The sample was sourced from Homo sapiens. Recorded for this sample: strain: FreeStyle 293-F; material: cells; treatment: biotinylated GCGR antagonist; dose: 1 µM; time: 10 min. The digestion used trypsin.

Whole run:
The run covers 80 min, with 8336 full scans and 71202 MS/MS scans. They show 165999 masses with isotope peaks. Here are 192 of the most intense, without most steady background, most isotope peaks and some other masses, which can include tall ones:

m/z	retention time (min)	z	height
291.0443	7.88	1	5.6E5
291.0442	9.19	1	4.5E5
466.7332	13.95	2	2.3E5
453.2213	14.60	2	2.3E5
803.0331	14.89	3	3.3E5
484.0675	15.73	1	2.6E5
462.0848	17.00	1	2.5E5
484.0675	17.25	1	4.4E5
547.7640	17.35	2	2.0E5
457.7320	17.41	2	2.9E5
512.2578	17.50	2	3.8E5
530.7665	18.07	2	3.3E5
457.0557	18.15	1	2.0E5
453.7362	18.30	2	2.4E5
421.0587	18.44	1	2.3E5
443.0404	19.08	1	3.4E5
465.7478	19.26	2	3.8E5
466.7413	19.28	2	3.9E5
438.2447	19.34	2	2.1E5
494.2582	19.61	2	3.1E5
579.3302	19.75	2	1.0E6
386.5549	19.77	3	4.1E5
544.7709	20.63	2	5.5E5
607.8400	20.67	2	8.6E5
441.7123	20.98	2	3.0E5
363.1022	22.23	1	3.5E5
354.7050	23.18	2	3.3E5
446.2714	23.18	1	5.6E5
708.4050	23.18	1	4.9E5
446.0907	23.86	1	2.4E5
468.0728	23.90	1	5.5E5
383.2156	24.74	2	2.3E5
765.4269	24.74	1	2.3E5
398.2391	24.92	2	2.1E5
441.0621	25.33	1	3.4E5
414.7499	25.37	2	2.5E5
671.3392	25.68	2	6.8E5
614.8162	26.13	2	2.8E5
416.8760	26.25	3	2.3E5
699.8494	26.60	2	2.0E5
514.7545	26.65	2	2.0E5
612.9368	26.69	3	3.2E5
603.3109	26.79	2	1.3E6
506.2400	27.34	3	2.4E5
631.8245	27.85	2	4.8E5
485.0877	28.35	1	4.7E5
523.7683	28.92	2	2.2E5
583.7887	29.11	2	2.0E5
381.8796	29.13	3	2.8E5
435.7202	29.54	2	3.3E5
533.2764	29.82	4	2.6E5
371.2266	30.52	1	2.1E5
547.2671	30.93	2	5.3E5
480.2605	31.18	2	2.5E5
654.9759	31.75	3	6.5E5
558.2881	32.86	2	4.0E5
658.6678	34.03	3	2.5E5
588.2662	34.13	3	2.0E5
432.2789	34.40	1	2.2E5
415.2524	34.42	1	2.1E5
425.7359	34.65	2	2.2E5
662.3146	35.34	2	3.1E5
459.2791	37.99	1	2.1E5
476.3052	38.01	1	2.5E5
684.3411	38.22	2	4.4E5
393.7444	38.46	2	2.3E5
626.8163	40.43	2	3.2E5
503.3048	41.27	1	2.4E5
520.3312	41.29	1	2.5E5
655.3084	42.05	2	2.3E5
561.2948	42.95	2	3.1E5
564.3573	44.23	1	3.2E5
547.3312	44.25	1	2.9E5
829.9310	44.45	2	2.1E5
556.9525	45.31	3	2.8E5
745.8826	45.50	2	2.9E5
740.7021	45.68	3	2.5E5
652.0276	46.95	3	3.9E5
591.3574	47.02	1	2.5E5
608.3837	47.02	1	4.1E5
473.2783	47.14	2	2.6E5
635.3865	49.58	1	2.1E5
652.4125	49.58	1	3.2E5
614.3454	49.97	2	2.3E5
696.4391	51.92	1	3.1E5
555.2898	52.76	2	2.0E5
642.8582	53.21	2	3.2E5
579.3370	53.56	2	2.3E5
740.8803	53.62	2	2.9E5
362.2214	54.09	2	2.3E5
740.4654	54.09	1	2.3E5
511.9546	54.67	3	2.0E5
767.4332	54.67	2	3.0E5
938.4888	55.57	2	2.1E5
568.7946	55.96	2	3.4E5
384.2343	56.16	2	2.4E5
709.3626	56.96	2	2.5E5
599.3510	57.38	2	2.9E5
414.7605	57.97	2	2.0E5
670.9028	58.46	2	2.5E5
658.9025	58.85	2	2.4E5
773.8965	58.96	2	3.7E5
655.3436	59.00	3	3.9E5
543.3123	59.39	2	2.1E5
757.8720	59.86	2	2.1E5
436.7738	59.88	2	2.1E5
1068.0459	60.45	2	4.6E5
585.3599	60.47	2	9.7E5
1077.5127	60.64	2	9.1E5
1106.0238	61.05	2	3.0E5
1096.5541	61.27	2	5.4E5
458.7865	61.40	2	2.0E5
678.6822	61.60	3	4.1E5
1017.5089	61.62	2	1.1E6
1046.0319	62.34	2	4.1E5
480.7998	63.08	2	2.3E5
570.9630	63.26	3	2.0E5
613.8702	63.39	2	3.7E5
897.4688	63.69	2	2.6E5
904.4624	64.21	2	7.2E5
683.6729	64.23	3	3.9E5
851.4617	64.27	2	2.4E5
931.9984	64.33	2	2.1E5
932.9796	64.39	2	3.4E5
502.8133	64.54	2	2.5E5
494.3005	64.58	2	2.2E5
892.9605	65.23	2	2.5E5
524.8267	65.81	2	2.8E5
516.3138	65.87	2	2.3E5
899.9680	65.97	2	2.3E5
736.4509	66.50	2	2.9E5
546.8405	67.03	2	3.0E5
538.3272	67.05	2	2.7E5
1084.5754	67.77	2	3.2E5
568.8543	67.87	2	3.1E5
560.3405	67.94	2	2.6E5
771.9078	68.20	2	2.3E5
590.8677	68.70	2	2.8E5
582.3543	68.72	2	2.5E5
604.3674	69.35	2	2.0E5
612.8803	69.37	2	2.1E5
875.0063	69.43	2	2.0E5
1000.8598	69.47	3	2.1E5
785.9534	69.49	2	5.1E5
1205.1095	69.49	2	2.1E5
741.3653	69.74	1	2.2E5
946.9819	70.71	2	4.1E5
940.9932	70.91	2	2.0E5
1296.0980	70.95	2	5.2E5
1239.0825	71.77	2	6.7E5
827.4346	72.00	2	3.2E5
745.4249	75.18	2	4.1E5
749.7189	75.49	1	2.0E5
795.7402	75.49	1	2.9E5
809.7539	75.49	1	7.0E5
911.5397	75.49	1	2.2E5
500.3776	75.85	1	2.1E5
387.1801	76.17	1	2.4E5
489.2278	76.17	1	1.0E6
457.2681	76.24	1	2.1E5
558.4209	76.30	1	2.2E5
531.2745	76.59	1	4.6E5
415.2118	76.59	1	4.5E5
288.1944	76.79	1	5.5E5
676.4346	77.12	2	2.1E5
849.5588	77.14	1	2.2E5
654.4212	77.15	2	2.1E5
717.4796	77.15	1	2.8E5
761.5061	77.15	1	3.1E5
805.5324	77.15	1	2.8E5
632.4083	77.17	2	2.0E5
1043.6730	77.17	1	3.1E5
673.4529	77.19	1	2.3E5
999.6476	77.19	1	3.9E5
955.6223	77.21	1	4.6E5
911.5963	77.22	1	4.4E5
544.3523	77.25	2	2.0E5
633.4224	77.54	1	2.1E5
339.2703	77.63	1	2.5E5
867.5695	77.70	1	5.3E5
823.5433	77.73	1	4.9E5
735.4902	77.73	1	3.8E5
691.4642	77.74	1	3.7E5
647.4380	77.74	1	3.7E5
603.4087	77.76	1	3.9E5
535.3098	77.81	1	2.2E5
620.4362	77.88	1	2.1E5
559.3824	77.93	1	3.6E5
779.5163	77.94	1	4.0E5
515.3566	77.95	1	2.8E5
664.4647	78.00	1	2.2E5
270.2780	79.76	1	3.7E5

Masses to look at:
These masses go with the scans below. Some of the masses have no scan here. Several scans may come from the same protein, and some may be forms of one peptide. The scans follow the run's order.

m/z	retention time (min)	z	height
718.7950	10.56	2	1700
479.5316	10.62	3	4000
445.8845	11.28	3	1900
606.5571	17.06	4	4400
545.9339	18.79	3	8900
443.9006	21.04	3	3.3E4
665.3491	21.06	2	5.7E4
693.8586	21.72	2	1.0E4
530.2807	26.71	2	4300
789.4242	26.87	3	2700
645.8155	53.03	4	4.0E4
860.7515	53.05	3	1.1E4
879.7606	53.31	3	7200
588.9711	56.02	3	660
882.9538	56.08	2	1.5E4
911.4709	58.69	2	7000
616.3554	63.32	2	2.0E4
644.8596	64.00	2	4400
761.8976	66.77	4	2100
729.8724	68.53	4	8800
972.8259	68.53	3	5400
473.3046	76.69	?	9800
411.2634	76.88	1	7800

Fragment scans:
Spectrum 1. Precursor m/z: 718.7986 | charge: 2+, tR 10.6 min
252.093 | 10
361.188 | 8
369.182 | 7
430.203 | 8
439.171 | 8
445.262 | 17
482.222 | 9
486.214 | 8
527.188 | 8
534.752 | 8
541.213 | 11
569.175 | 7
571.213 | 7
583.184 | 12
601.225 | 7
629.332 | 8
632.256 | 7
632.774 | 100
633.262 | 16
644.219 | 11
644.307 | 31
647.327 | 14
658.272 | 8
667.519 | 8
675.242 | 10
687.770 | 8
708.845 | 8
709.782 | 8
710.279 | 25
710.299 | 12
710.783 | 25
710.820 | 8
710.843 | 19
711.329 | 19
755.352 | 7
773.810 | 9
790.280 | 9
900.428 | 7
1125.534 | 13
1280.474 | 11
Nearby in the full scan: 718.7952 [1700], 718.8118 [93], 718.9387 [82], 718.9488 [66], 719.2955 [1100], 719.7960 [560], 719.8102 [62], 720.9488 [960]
Peak labels: 445.26 is y3+ +NRR; 647.33 is y5+ +SD; 632.77 is y10++; 675.24 is b6+; 790.28 is b7+ +D; 709.78 is prec-H2O++; 710.28 is prec-NH3++; 710.78 is prec-NH3++ M+1
First choice: GDMEQNDSDNRR, probable

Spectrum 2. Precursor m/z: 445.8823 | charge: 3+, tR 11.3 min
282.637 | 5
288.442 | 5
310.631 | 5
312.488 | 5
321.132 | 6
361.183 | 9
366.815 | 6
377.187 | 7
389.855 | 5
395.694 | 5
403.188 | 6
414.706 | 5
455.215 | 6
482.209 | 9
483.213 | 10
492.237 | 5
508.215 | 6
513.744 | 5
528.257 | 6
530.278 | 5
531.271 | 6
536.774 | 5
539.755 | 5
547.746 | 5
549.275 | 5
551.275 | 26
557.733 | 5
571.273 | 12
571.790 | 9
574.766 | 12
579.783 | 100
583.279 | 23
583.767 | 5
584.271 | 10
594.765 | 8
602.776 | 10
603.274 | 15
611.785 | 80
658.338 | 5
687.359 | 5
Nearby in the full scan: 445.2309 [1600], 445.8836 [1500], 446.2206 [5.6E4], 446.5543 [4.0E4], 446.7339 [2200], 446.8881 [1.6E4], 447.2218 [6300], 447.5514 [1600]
Peak labels: 361.18 is y3+ +EGR; 508.22 is y4+ +M(+15.99); 539.76 is y10++; 583.28 is y11++ +S; 611.79 is y12++ +G; 551.28 is y11-CH4SO++; 574.77 is y11-NH3++; 579.78 is y12-CH4SO++; 602.78 is y12-H2O++; 603.27 is y12-NH3++
First choice: LGSGR(+14.02)GTGQM(+15.99)EGR, outside chance

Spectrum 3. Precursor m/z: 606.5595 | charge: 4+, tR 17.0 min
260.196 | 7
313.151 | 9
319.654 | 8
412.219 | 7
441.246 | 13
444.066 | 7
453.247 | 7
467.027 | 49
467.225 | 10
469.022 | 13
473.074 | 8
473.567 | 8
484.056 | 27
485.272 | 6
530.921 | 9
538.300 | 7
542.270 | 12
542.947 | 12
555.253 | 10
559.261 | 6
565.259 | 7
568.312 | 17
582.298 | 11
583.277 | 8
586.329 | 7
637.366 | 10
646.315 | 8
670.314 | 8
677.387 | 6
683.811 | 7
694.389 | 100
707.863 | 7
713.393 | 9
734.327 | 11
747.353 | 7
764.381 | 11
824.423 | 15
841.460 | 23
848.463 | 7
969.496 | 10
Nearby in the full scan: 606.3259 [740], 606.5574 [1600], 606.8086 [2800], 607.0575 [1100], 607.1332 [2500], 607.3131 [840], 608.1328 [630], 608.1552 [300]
Peak labels: no assignments
First choice: none found

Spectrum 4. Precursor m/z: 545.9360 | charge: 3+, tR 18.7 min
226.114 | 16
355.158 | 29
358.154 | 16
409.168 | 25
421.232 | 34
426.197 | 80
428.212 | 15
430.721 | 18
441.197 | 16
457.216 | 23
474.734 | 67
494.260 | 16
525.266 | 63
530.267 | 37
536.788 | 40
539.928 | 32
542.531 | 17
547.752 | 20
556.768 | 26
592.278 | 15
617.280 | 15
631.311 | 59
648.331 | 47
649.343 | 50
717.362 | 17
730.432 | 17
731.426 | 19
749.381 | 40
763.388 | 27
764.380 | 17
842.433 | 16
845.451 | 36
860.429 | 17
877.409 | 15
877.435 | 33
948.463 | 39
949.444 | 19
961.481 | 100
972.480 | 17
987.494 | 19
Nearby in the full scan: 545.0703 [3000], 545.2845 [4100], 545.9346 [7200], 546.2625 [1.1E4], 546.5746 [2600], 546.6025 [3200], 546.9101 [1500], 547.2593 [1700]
Peak labels: 421.23 is y3+ +HHK; 649.34 is y5+ +DI; 763.39 is y6+ +N; 948.46 is y8+ +GQ; 474.73 is y8++; 355.16 is b3+ +PQE; 426.20 is b4+ +A; 525.27 is b5+ +V; 547.75 is y9-NH3++; 409.17 is b4-NH3+; 539.93 is prec-H2O+++; 428.21 is int(QEAV)
First choice: PQEAVYGQNDIHHK, secure

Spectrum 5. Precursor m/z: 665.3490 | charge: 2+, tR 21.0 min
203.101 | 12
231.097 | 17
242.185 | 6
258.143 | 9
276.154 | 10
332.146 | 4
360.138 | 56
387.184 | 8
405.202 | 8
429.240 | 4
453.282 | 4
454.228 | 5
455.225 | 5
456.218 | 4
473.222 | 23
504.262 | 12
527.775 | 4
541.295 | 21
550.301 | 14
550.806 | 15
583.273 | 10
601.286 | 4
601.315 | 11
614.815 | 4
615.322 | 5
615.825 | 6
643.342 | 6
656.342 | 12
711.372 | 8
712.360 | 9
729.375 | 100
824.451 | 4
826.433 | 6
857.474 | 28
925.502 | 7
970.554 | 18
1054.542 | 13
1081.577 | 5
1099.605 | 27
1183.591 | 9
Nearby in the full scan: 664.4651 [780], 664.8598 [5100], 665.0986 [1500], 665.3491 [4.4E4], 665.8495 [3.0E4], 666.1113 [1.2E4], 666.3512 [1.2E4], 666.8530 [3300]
Peak labels: 276.15 is y2+ +EK; 405.20 is y3+ +E; 504.26 is y4+ +V; 729.38 is y6+ +PQ; 857.47 is y7+ +K; 429.24 is y7++; 970.55 is y8+ +L; 1099.61 is y9+ +E; 550.30 is y9++; 614.82 is y10++ +E; 231.10 is b2+ +TE; 360.14 is b3+ +E; 473.22 is b4+ +L; 601.32 is b5+ +K; 826.43 is b7+ +PQ; 925.50 is b8+ +V; 1054.54 is b9+ +E; 527.78 is b9++; 1183.59 is b10+ +E; 258.14 is y2-H2O+; 387.18 is y3-H2O+; 711.37 is y6-H2O+; 712.36 is y6-NH3+; 1081.58 is y9-H2O+; 541.30 is y9-H2O++; 203.10 is a2+; 332.15 is a3+; 656.34 is prec-H2O++; 242.19 is int(LK); 453.28 is int(KPQV); 454.23 is int(PQVE); 583.27 is int(PQVEE); 550.81 is y9++ M+1; 615.32 is y10++ M+1; 615.83 is y10++ M+2
First choice: TEELKPQVEEK, secure

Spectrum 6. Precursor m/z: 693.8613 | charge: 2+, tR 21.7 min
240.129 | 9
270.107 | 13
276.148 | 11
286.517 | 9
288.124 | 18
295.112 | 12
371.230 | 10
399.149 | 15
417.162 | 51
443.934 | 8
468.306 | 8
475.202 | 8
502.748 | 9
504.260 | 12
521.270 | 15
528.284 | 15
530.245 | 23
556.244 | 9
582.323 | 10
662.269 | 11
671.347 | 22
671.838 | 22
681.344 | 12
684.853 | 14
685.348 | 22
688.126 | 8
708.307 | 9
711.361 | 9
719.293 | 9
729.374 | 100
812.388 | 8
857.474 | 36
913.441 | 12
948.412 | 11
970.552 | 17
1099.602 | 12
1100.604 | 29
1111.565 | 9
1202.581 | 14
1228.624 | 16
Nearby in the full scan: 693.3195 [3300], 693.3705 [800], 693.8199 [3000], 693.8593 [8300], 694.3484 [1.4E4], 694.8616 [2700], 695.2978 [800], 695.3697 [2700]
Against scan 5, the neutral mass is about 57.02 Da heavier. The peaks in common include scan 5's y4+, y6+, y7+, y8+ and y9+. Moved by the same mass: scan 5's b2+ to 288.12, b3+ to 417.16, b4+ to 530.25, b9+ to 1111.57.
Peak labels: 504.26 is y4+; 729.37 is y6+ +PQ; 857.47 is y7+ +K; 970.55 is y8+ +L; 1099.60 is y9+ +E; 1228.62 is y10+ +E; 288.12 is b2+ +(+57.02)-TE; 417.16 is b3+ +E; 530.25 is b4+ +L; 1111.57 is b9+; 711.36 is y6-H2O+; 270.11 is b2-H2O+; 399.15 is b3-H2O+; 684.85 is prec-H2O++; 685.35 is prec-NH3++; 371.23 is int(ELK)
First choice: (+57.02)-TEELKPQVEEK, probable

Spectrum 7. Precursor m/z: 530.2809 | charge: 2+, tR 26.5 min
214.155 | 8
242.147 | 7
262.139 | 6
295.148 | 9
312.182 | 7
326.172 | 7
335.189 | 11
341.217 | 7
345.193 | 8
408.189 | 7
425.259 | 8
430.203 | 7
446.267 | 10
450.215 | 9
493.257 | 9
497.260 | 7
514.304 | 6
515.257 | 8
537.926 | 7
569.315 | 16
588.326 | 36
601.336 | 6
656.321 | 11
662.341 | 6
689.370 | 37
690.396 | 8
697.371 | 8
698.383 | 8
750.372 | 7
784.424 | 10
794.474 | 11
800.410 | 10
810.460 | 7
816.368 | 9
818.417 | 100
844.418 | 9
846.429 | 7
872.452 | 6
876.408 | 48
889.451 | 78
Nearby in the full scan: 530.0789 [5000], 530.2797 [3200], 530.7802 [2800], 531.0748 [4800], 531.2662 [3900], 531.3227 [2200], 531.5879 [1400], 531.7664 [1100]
Peak labels: 312.18 is y2+ +HR; 425.26 is y3+ +L; 588.33 is y4+ +Y; 689.37 is y5+ +T; 345.19 is y5++; 818.42 is y6+ +E; 889.45 is y7+ +A; 242.15 is b2+ +(+57.02)-LA; 295.15 is y2-NH3+; 800.41 is y6-H2O+; 214.16 is a2+; 515.26 is int(TYLH)
First choice: (+57.02)-LAETYLHR, favoured

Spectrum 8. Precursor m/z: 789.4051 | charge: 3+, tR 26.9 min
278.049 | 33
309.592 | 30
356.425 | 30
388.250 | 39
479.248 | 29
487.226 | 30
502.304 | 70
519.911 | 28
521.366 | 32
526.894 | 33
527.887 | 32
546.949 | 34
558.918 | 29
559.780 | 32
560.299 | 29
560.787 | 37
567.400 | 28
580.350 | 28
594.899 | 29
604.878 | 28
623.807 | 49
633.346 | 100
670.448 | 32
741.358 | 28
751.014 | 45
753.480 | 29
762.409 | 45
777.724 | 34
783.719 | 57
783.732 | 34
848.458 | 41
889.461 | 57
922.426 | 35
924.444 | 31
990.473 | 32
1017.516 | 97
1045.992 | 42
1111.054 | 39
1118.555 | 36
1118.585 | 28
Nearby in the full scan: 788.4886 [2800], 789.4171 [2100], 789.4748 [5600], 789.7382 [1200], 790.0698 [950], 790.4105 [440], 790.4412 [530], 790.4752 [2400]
Peak labels: 388.25 is y3+ +QLK; 502.30 is y4+ +N; 633.35 is y5+ +M; 889.46 is y7+ +QQ; 1017.52 is y8+ +Q; 1118.56 is y9+ +T; 559.78 is y9++; 623.81 is y10++ +Q; 580.35 is b6+; 848.46 is b10+; 560.79 is b14++; 924.44 is b20-NH3++; 783.73 is prec-NH3+++
First choice: GPVKPTGGPGGGGTQTQQQMNQLK, probable

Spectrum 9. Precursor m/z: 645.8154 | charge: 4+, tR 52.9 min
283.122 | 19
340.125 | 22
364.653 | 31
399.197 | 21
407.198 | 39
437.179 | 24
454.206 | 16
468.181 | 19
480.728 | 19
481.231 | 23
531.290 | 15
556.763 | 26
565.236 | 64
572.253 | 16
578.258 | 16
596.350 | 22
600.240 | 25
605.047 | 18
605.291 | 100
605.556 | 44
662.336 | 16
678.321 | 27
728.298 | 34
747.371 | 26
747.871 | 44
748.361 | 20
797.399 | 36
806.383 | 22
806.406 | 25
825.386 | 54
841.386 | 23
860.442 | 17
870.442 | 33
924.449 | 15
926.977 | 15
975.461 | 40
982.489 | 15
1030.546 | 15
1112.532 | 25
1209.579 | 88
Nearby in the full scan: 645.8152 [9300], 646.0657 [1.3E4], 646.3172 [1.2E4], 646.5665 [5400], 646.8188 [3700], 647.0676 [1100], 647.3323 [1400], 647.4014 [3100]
Peak labels: 860.44 is y7+; 975.46 is y8+ +D; 1112.53 is y9+ +H; 556.76 is y9++; 1209.58 is y10+ +P; 605.29 is y10++; 747.37 is y13++ +GNL; 870.44 is y15++ +FV; 926.98 is y16++ +L; 806.41 is y21+++; 605.05 is y21++++; 600.24 is b5+; 728.30 is b6+ +Q; 364.65 is b6++; 841.39 is b7+ +L; 982.49 is y17-NH3++; 340.13 is int(DSH); 437.18 is int(PDSH); 468.18 is int(DSHQ); 565.24 is int(PDSHQ); 578.26 is int(PHDID); 678.32 is int(PDSHQL); 747.87 is y13++ M+1
First choice: YPDSHQLFVGNLPHDIDENELK, probable

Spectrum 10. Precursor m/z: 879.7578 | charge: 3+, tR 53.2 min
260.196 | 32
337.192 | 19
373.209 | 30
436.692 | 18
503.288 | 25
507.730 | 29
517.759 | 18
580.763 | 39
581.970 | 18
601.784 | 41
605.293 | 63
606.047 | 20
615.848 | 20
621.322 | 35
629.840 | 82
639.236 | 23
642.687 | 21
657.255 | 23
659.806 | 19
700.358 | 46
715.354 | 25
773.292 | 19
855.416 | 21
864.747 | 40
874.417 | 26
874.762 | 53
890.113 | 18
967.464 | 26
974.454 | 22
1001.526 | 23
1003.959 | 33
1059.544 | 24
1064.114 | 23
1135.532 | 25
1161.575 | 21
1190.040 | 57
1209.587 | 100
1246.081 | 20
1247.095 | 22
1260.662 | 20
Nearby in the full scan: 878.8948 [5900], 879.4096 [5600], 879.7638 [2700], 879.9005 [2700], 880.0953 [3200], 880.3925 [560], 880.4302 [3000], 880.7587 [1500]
Peak labels: 260.20 is y2+ +LK; 503.29 is y4+ +NE; 1209.59 is y10+; 605.29 is y10++; 1059.54 is y18++; 657.26 is b5+; 1246.08 is b21++
First choice: (+57.02)-YPDSHQLFVGNLPHDIDENELK, outside chance

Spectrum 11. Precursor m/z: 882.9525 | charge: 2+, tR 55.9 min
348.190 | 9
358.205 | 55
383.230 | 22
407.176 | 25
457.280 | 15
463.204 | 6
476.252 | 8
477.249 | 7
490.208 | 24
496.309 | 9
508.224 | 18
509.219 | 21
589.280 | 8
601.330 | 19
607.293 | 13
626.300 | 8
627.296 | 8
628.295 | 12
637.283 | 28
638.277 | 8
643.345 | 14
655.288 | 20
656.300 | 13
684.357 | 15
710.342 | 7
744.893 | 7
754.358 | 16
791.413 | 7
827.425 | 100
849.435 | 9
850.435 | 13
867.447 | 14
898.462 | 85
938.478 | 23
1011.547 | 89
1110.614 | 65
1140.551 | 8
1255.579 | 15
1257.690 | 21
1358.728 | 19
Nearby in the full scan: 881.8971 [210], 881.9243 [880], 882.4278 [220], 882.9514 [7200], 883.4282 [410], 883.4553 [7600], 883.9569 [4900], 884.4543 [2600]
Peak labels: 358.21 is y3+ +PNK; 457.28 is y4+ +V; 601.33 is y6+ +GS; 827.43 is y8+ +PE; 898.46 is y9+ +A; 1011.55 is y10+ +L; 1110.61 is y11+ +V; 1257.69 is y12+ +F; 1358.73 is y13+ +T; 407.18 is b3+ +FMQ; 508.22 is b4+ +T; 655.29 is b5+ +F; 754.36 is b6+ +V; 867.45 is b7+ +L; 938.48 is b8+ +A; 490.21 is b4-H2O+; 637.28 is b5-H2O+; 849.44 is b7-H2O+; 627.30 is a5+; 348.19 is int(TFV); 476.25 is int(QTFV)
First choice: FMQTFVLAPEGSVPNK, secure

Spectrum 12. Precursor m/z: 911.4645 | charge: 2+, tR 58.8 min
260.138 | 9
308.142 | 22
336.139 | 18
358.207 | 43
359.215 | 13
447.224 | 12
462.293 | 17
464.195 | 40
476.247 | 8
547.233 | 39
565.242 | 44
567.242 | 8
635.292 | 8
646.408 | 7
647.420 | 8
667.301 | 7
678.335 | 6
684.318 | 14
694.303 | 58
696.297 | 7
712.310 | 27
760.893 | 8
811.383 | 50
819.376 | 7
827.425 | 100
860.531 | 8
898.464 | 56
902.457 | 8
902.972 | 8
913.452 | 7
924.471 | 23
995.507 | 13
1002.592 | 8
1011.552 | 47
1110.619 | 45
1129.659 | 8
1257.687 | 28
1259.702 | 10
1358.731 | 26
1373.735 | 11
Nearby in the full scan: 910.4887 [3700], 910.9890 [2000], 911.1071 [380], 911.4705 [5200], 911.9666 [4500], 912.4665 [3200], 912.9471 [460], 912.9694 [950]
Compared with scan 11, the neutral mass is about 57.02 Da heavier. Recurring here: that scan's y3+, y8+, y9+, y10+, y11+, y12+ and y13+. Shifted by that mass: that scan's b3+ to 464.20, b4+ to 565.24, b5+ to 712.31, b6+ to 811.38, b7+ to 924.47.
Peak labels: 358.21 is y3+ +PNK; 827.43 is y8+; 898.46 is y9+ +A; 1011.55 is y10+ +L; 1110.62 is y11+ +V; 1257.69 is y12+ +F; 1358.73 is y13+ +T; 336.14 is b2+ +(+57.02)-FM; 464.20 is b3+ +Q; 565.24 is b4+ +T; 712.31 is b5+ +F; 811.38 is b6+ +V; 924.47 is b7+ +L; 995.51 is b8+ +A; 547.23 is b4-H2O+; 694.30 is b5-H2O+; 308.14 is a2+; 684.32 is a5+; 902.46 is prec-H2O++
First choice: (+57.02)-FMQTFVLAPEGSVPNK, favoured

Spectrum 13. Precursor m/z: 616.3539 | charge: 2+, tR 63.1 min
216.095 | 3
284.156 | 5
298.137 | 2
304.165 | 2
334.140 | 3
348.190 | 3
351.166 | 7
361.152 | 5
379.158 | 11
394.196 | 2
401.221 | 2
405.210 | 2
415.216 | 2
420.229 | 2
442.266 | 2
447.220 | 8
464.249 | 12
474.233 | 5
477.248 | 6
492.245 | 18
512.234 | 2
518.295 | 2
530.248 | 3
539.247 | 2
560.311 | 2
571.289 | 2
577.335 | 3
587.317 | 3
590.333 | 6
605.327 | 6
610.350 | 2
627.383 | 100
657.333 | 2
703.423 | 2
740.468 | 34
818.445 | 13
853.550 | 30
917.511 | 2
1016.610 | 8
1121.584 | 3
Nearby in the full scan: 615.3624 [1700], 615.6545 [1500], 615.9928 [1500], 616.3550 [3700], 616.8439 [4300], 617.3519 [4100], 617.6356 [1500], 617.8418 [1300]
Peak labels: 304.17 is y2+ +ER; 627.38 is y5+ +PLL; 740.47 is y6+ +I; 853.55 is y7+ +L; 1016.61 is y8+ +Y; 216.10 is b3+ +SGA; 379.16 is b4+ +Y; 492.25 is b5+ +L; 605.33 is b6+ +I; 610.35 is y5-NH3+; 361.15 is b4-H2O+; 474.23 is b5-H2O+; 587.32 is b6-H2O+; 351.17 is a4+; 464.25 is a5+; 577.34 is a6+; 348.19 is int(AYL); 405.21 is int(GAYL)
First choice: SGAYLIPLLER, secure
Probable co-eluting peptide: DSLVDIIGIC(+57.02)K (2+), giving 415.22 is b4+; 420.23 is y3+; 477.25 is y4+; 530.25 is b5+; 590.33 is y5+; 818.45 is y7+; 917.51 is y8+

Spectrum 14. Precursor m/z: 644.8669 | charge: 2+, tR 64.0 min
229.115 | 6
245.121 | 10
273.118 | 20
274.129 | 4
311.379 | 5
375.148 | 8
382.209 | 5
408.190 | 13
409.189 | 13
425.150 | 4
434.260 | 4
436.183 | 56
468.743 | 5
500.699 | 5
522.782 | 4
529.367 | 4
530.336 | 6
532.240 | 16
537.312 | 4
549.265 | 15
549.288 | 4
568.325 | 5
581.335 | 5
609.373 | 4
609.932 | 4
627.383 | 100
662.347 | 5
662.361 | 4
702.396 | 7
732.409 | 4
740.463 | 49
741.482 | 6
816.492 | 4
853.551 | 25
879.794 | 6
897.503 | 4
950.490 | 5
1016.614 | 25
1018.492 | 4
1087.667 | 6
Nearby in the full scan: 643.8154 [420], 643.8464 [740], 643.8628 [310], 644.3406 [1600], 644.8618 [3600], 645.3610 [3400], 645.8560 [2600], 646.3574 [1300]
Against scan 13, the neutral mass is about 57.03 Da heavier. The peaks in common include scan 13's y5+, y6+, y7+ and y8+. Shifted by that mass: that scan's b3+ to 273.12, b4+ to 436.18, b5+ to 549.27, b6+ to 662.35.
Peak labels: 530.34 is y4+; 627.38 is y5+ +P; 740.46 is y6+ +I; 853.55 is y7+ +L; 1016.61 is y8+ +Y; 1087.67 is y9+ +A; 273.12 is b3+ +(+57.02)-SGA; 436.18 is b4+ +Y; 549.27 is b5+ +L; 662.35 is b6+ +I; 609.37 is y5-H2O+; 245.12 is a3+; 408.19 is a4+
First choice: (+57.02)-SGAYLIPLLER, favoured

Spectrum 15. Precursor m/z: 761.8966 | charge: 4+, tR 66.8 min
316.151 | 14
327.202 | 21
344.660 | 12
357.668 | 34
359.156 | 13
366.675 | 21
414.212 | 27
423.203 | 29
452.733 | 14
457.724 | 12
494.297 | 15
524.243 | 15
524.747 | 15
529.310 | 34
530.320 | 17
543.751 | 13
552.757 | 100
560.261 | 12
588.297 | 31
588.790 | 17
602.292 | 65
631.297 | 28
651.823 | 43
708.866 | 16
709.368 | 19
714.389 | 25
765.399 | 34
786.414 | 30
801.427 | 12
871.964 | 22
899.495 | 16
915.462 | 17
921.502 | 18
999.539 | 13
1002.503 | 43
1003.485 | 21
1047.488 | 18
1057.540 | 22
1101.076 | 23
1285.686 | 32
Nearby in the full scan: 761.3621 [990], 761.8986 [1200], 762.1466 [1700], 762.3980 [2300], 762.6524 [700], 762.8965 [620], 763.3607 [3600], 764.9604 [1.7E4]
Peak labels: 529.31 is y4+; 714.39 is y6+ +GQ; 801.43 is y7+ +S; 915.46 is y8+ +N; 1002.50 is y9+ +S; 1285.69 is y12+ +GLL; 708.87 is y13++ +M; 871.96 is y16++ +VQV; 921.50 is y17++ +V; 999.54 is y19++ +GV; 423.20 is b4+; 560.26 is b5+ +H; 631.30 is b6+ +A; 316.15 is b6++; 366.68 is b7++ +T; 1047.49 is b10+ +LSD; 524.24 is b10++; 552.76 is b11++ +G; 602.29 is b12++ +V; 651.82 is b13++ +V; 765.40 is b15++ +VQ; 357.67 is b7-H2O++; 414.21 is b8-H2O++; 457.72 is b9-H2O++; 543.75 is b11-H2O++; 327.20 is int(VVQ); 359.16 is int(SDGV); 524.75 is b10++ M+1; 709.37 is y13++ M+1
First choice: HVDAHATLSDGVVVQVMGLLSNSGQPERK, secure

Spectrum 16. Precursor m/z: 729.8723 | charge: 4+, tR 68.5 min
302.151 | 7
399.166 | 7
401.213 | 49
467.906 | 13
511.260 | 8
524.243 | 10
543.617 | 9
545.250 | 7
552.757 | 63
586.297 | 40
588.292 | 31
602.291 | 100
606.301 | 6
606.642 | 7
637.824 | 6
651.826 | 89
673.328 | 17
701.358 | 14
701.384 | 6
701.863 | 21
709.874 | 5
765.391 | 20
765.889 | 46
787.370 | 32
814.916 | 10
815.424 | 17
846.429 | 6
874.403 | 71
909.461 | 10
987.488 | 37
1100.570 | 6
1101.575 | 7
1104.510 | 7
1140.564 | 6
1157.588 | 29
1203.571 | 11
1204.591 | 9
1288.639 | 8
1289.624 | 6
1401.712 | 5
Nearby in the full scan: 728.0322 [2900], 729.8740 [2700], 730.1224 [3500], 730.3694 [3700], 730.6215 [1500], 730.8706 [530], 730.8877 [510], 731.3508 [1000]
Relative to scan 15, this peptide measures about 128.10 Da lighter. Shared peaks include scan 15's b10++, b11++, b12++, b13++ and b15++. Moved by the same mass: that scan's y4+ to 401.21 (y3+ here), y6+ to 586.30 (y5+ here), y7+ to 673.33 (y6+ here), y8+ to 787.37 (y7+ here), y9+ to 874.40 (y8+ here).
Peak labels: 401.21 is y3+ +PER; 586.30 is y5+ +GQ; 673.33 is y6+ +S; 787.37 is y7+ +N; 874.40 is y8+ +S; 987.49 is y9+ +L; 1100.57 is y10+ +L; 1157.59 is y11+ +G; 1288.64 is y12+ +M; 524.24 is b10++; 1104.51 is b11+ +G; 552.76 is b11++; 1203.57 is b12+ +V; 602.29 is b12++; 651.83 is b13++ +V; 1401.71 is b14+ +V; 701.36 is b14++; 467.91 is b14+++; 765.39 is b15++ +Q; 814.92 is b16++ +V; 543.62 is b16+++; 606.30 is b18+++ +MG; 511.26 is y4-H2O+; 1140.56 is y11-NH3+; 302.15 is int(MGL); 701.86 is b14++ M+1; 815.42 is b16++ M+1; 1101.58 is y10+ M+1
First choice: HVDAHATLSDGVVVQVMGLLSNSGQPER, secure

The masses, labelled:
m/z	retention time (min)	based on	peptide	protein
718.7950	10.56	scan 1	GDMEQNDSDNRR	G3BP2
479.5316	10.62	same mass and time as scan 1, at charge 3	GDMEQNDSDNRR	G3BP2
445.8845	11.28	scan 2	LGSGR(+14.02)GTGQM(+15.99)EGR (only a guess)	G3BP2, if the peptide is right
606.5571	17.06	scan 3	no label	-
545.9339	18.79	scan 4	PQEAVYGQNDIHHK	G3BP2
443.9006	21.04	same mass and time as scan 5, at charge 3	TEELKPQVEEK	G3BP2
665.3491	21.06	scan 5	TEELKPQVEEK	G3BP2
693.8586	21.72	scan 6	(+57.02)-TEELKPQVEEK	G3BP2
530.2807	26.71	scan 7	(+57.02)-LAETYLHR (uncertain)	DDX6, if the peptide is right
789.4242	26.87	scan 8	GPVKPTGGPGGGGTQTQQQMNQLK	DDX6
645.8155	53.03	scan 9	YPDSHQLFVGNLPHDIDENELK	G3BP2
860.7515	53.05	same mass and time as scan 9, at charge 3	YPDSHQLFVGNLPHDIDENELK	G3BP2
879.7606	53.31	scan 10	(+57.02)-YPDSHQLFVGNLPHDIDENELK (only a guess)	G3BP2, if the peptide is right
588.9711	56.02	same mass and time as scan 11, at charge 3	FMQTFVLAPEGSVPNK	G3BP2
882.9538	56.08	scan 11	FMQTFVLAPEGSVPNK	G3BP2
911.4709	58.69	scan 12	(+57.02)-FMQTFVLAPEGSVPNK (uncertain)	G3BP2, if the peptide is right
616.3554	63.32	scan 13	SGAYLIPLLER	DDX6
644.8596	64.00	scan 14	(+57.02)-SGAYLIPLLER (uncertain)	DDX6, if the peptide is right
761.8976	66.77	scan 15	HVDAHATLSDGVVVQVMGLLSNSGQPERK	G3BP2
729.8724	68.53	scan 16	HVDAHATLSDGVVVQVMGLLSNSGQPER	G3BP2
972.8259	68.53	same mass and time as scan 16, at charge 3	HVDAHATLSDGVVVQVMGLLSNSGQPER	G3BP2
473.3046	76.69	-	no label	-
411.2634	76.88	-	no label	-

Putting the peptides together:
- Scans 1, 4, 5, 6, 9, 11, 15 and 16: 7 peptides of Ras GTPase-activating protein-binding protein 2 (G3BP2, Q9UN86). These scans cover residues 51-64, 79-123, 206-216, 312-323 and 327-348 of its 482 residues. Scans 2, 10 and 12 may belong here too.
- Scans 8 and 13: 2 peptides of Probable ATP-dependent RNA helicase DDX6 (DDX6, P26196). These scans cover residues 23-46 and 147-157 of its 483 residues. Scans 7 and 14 may belong here too.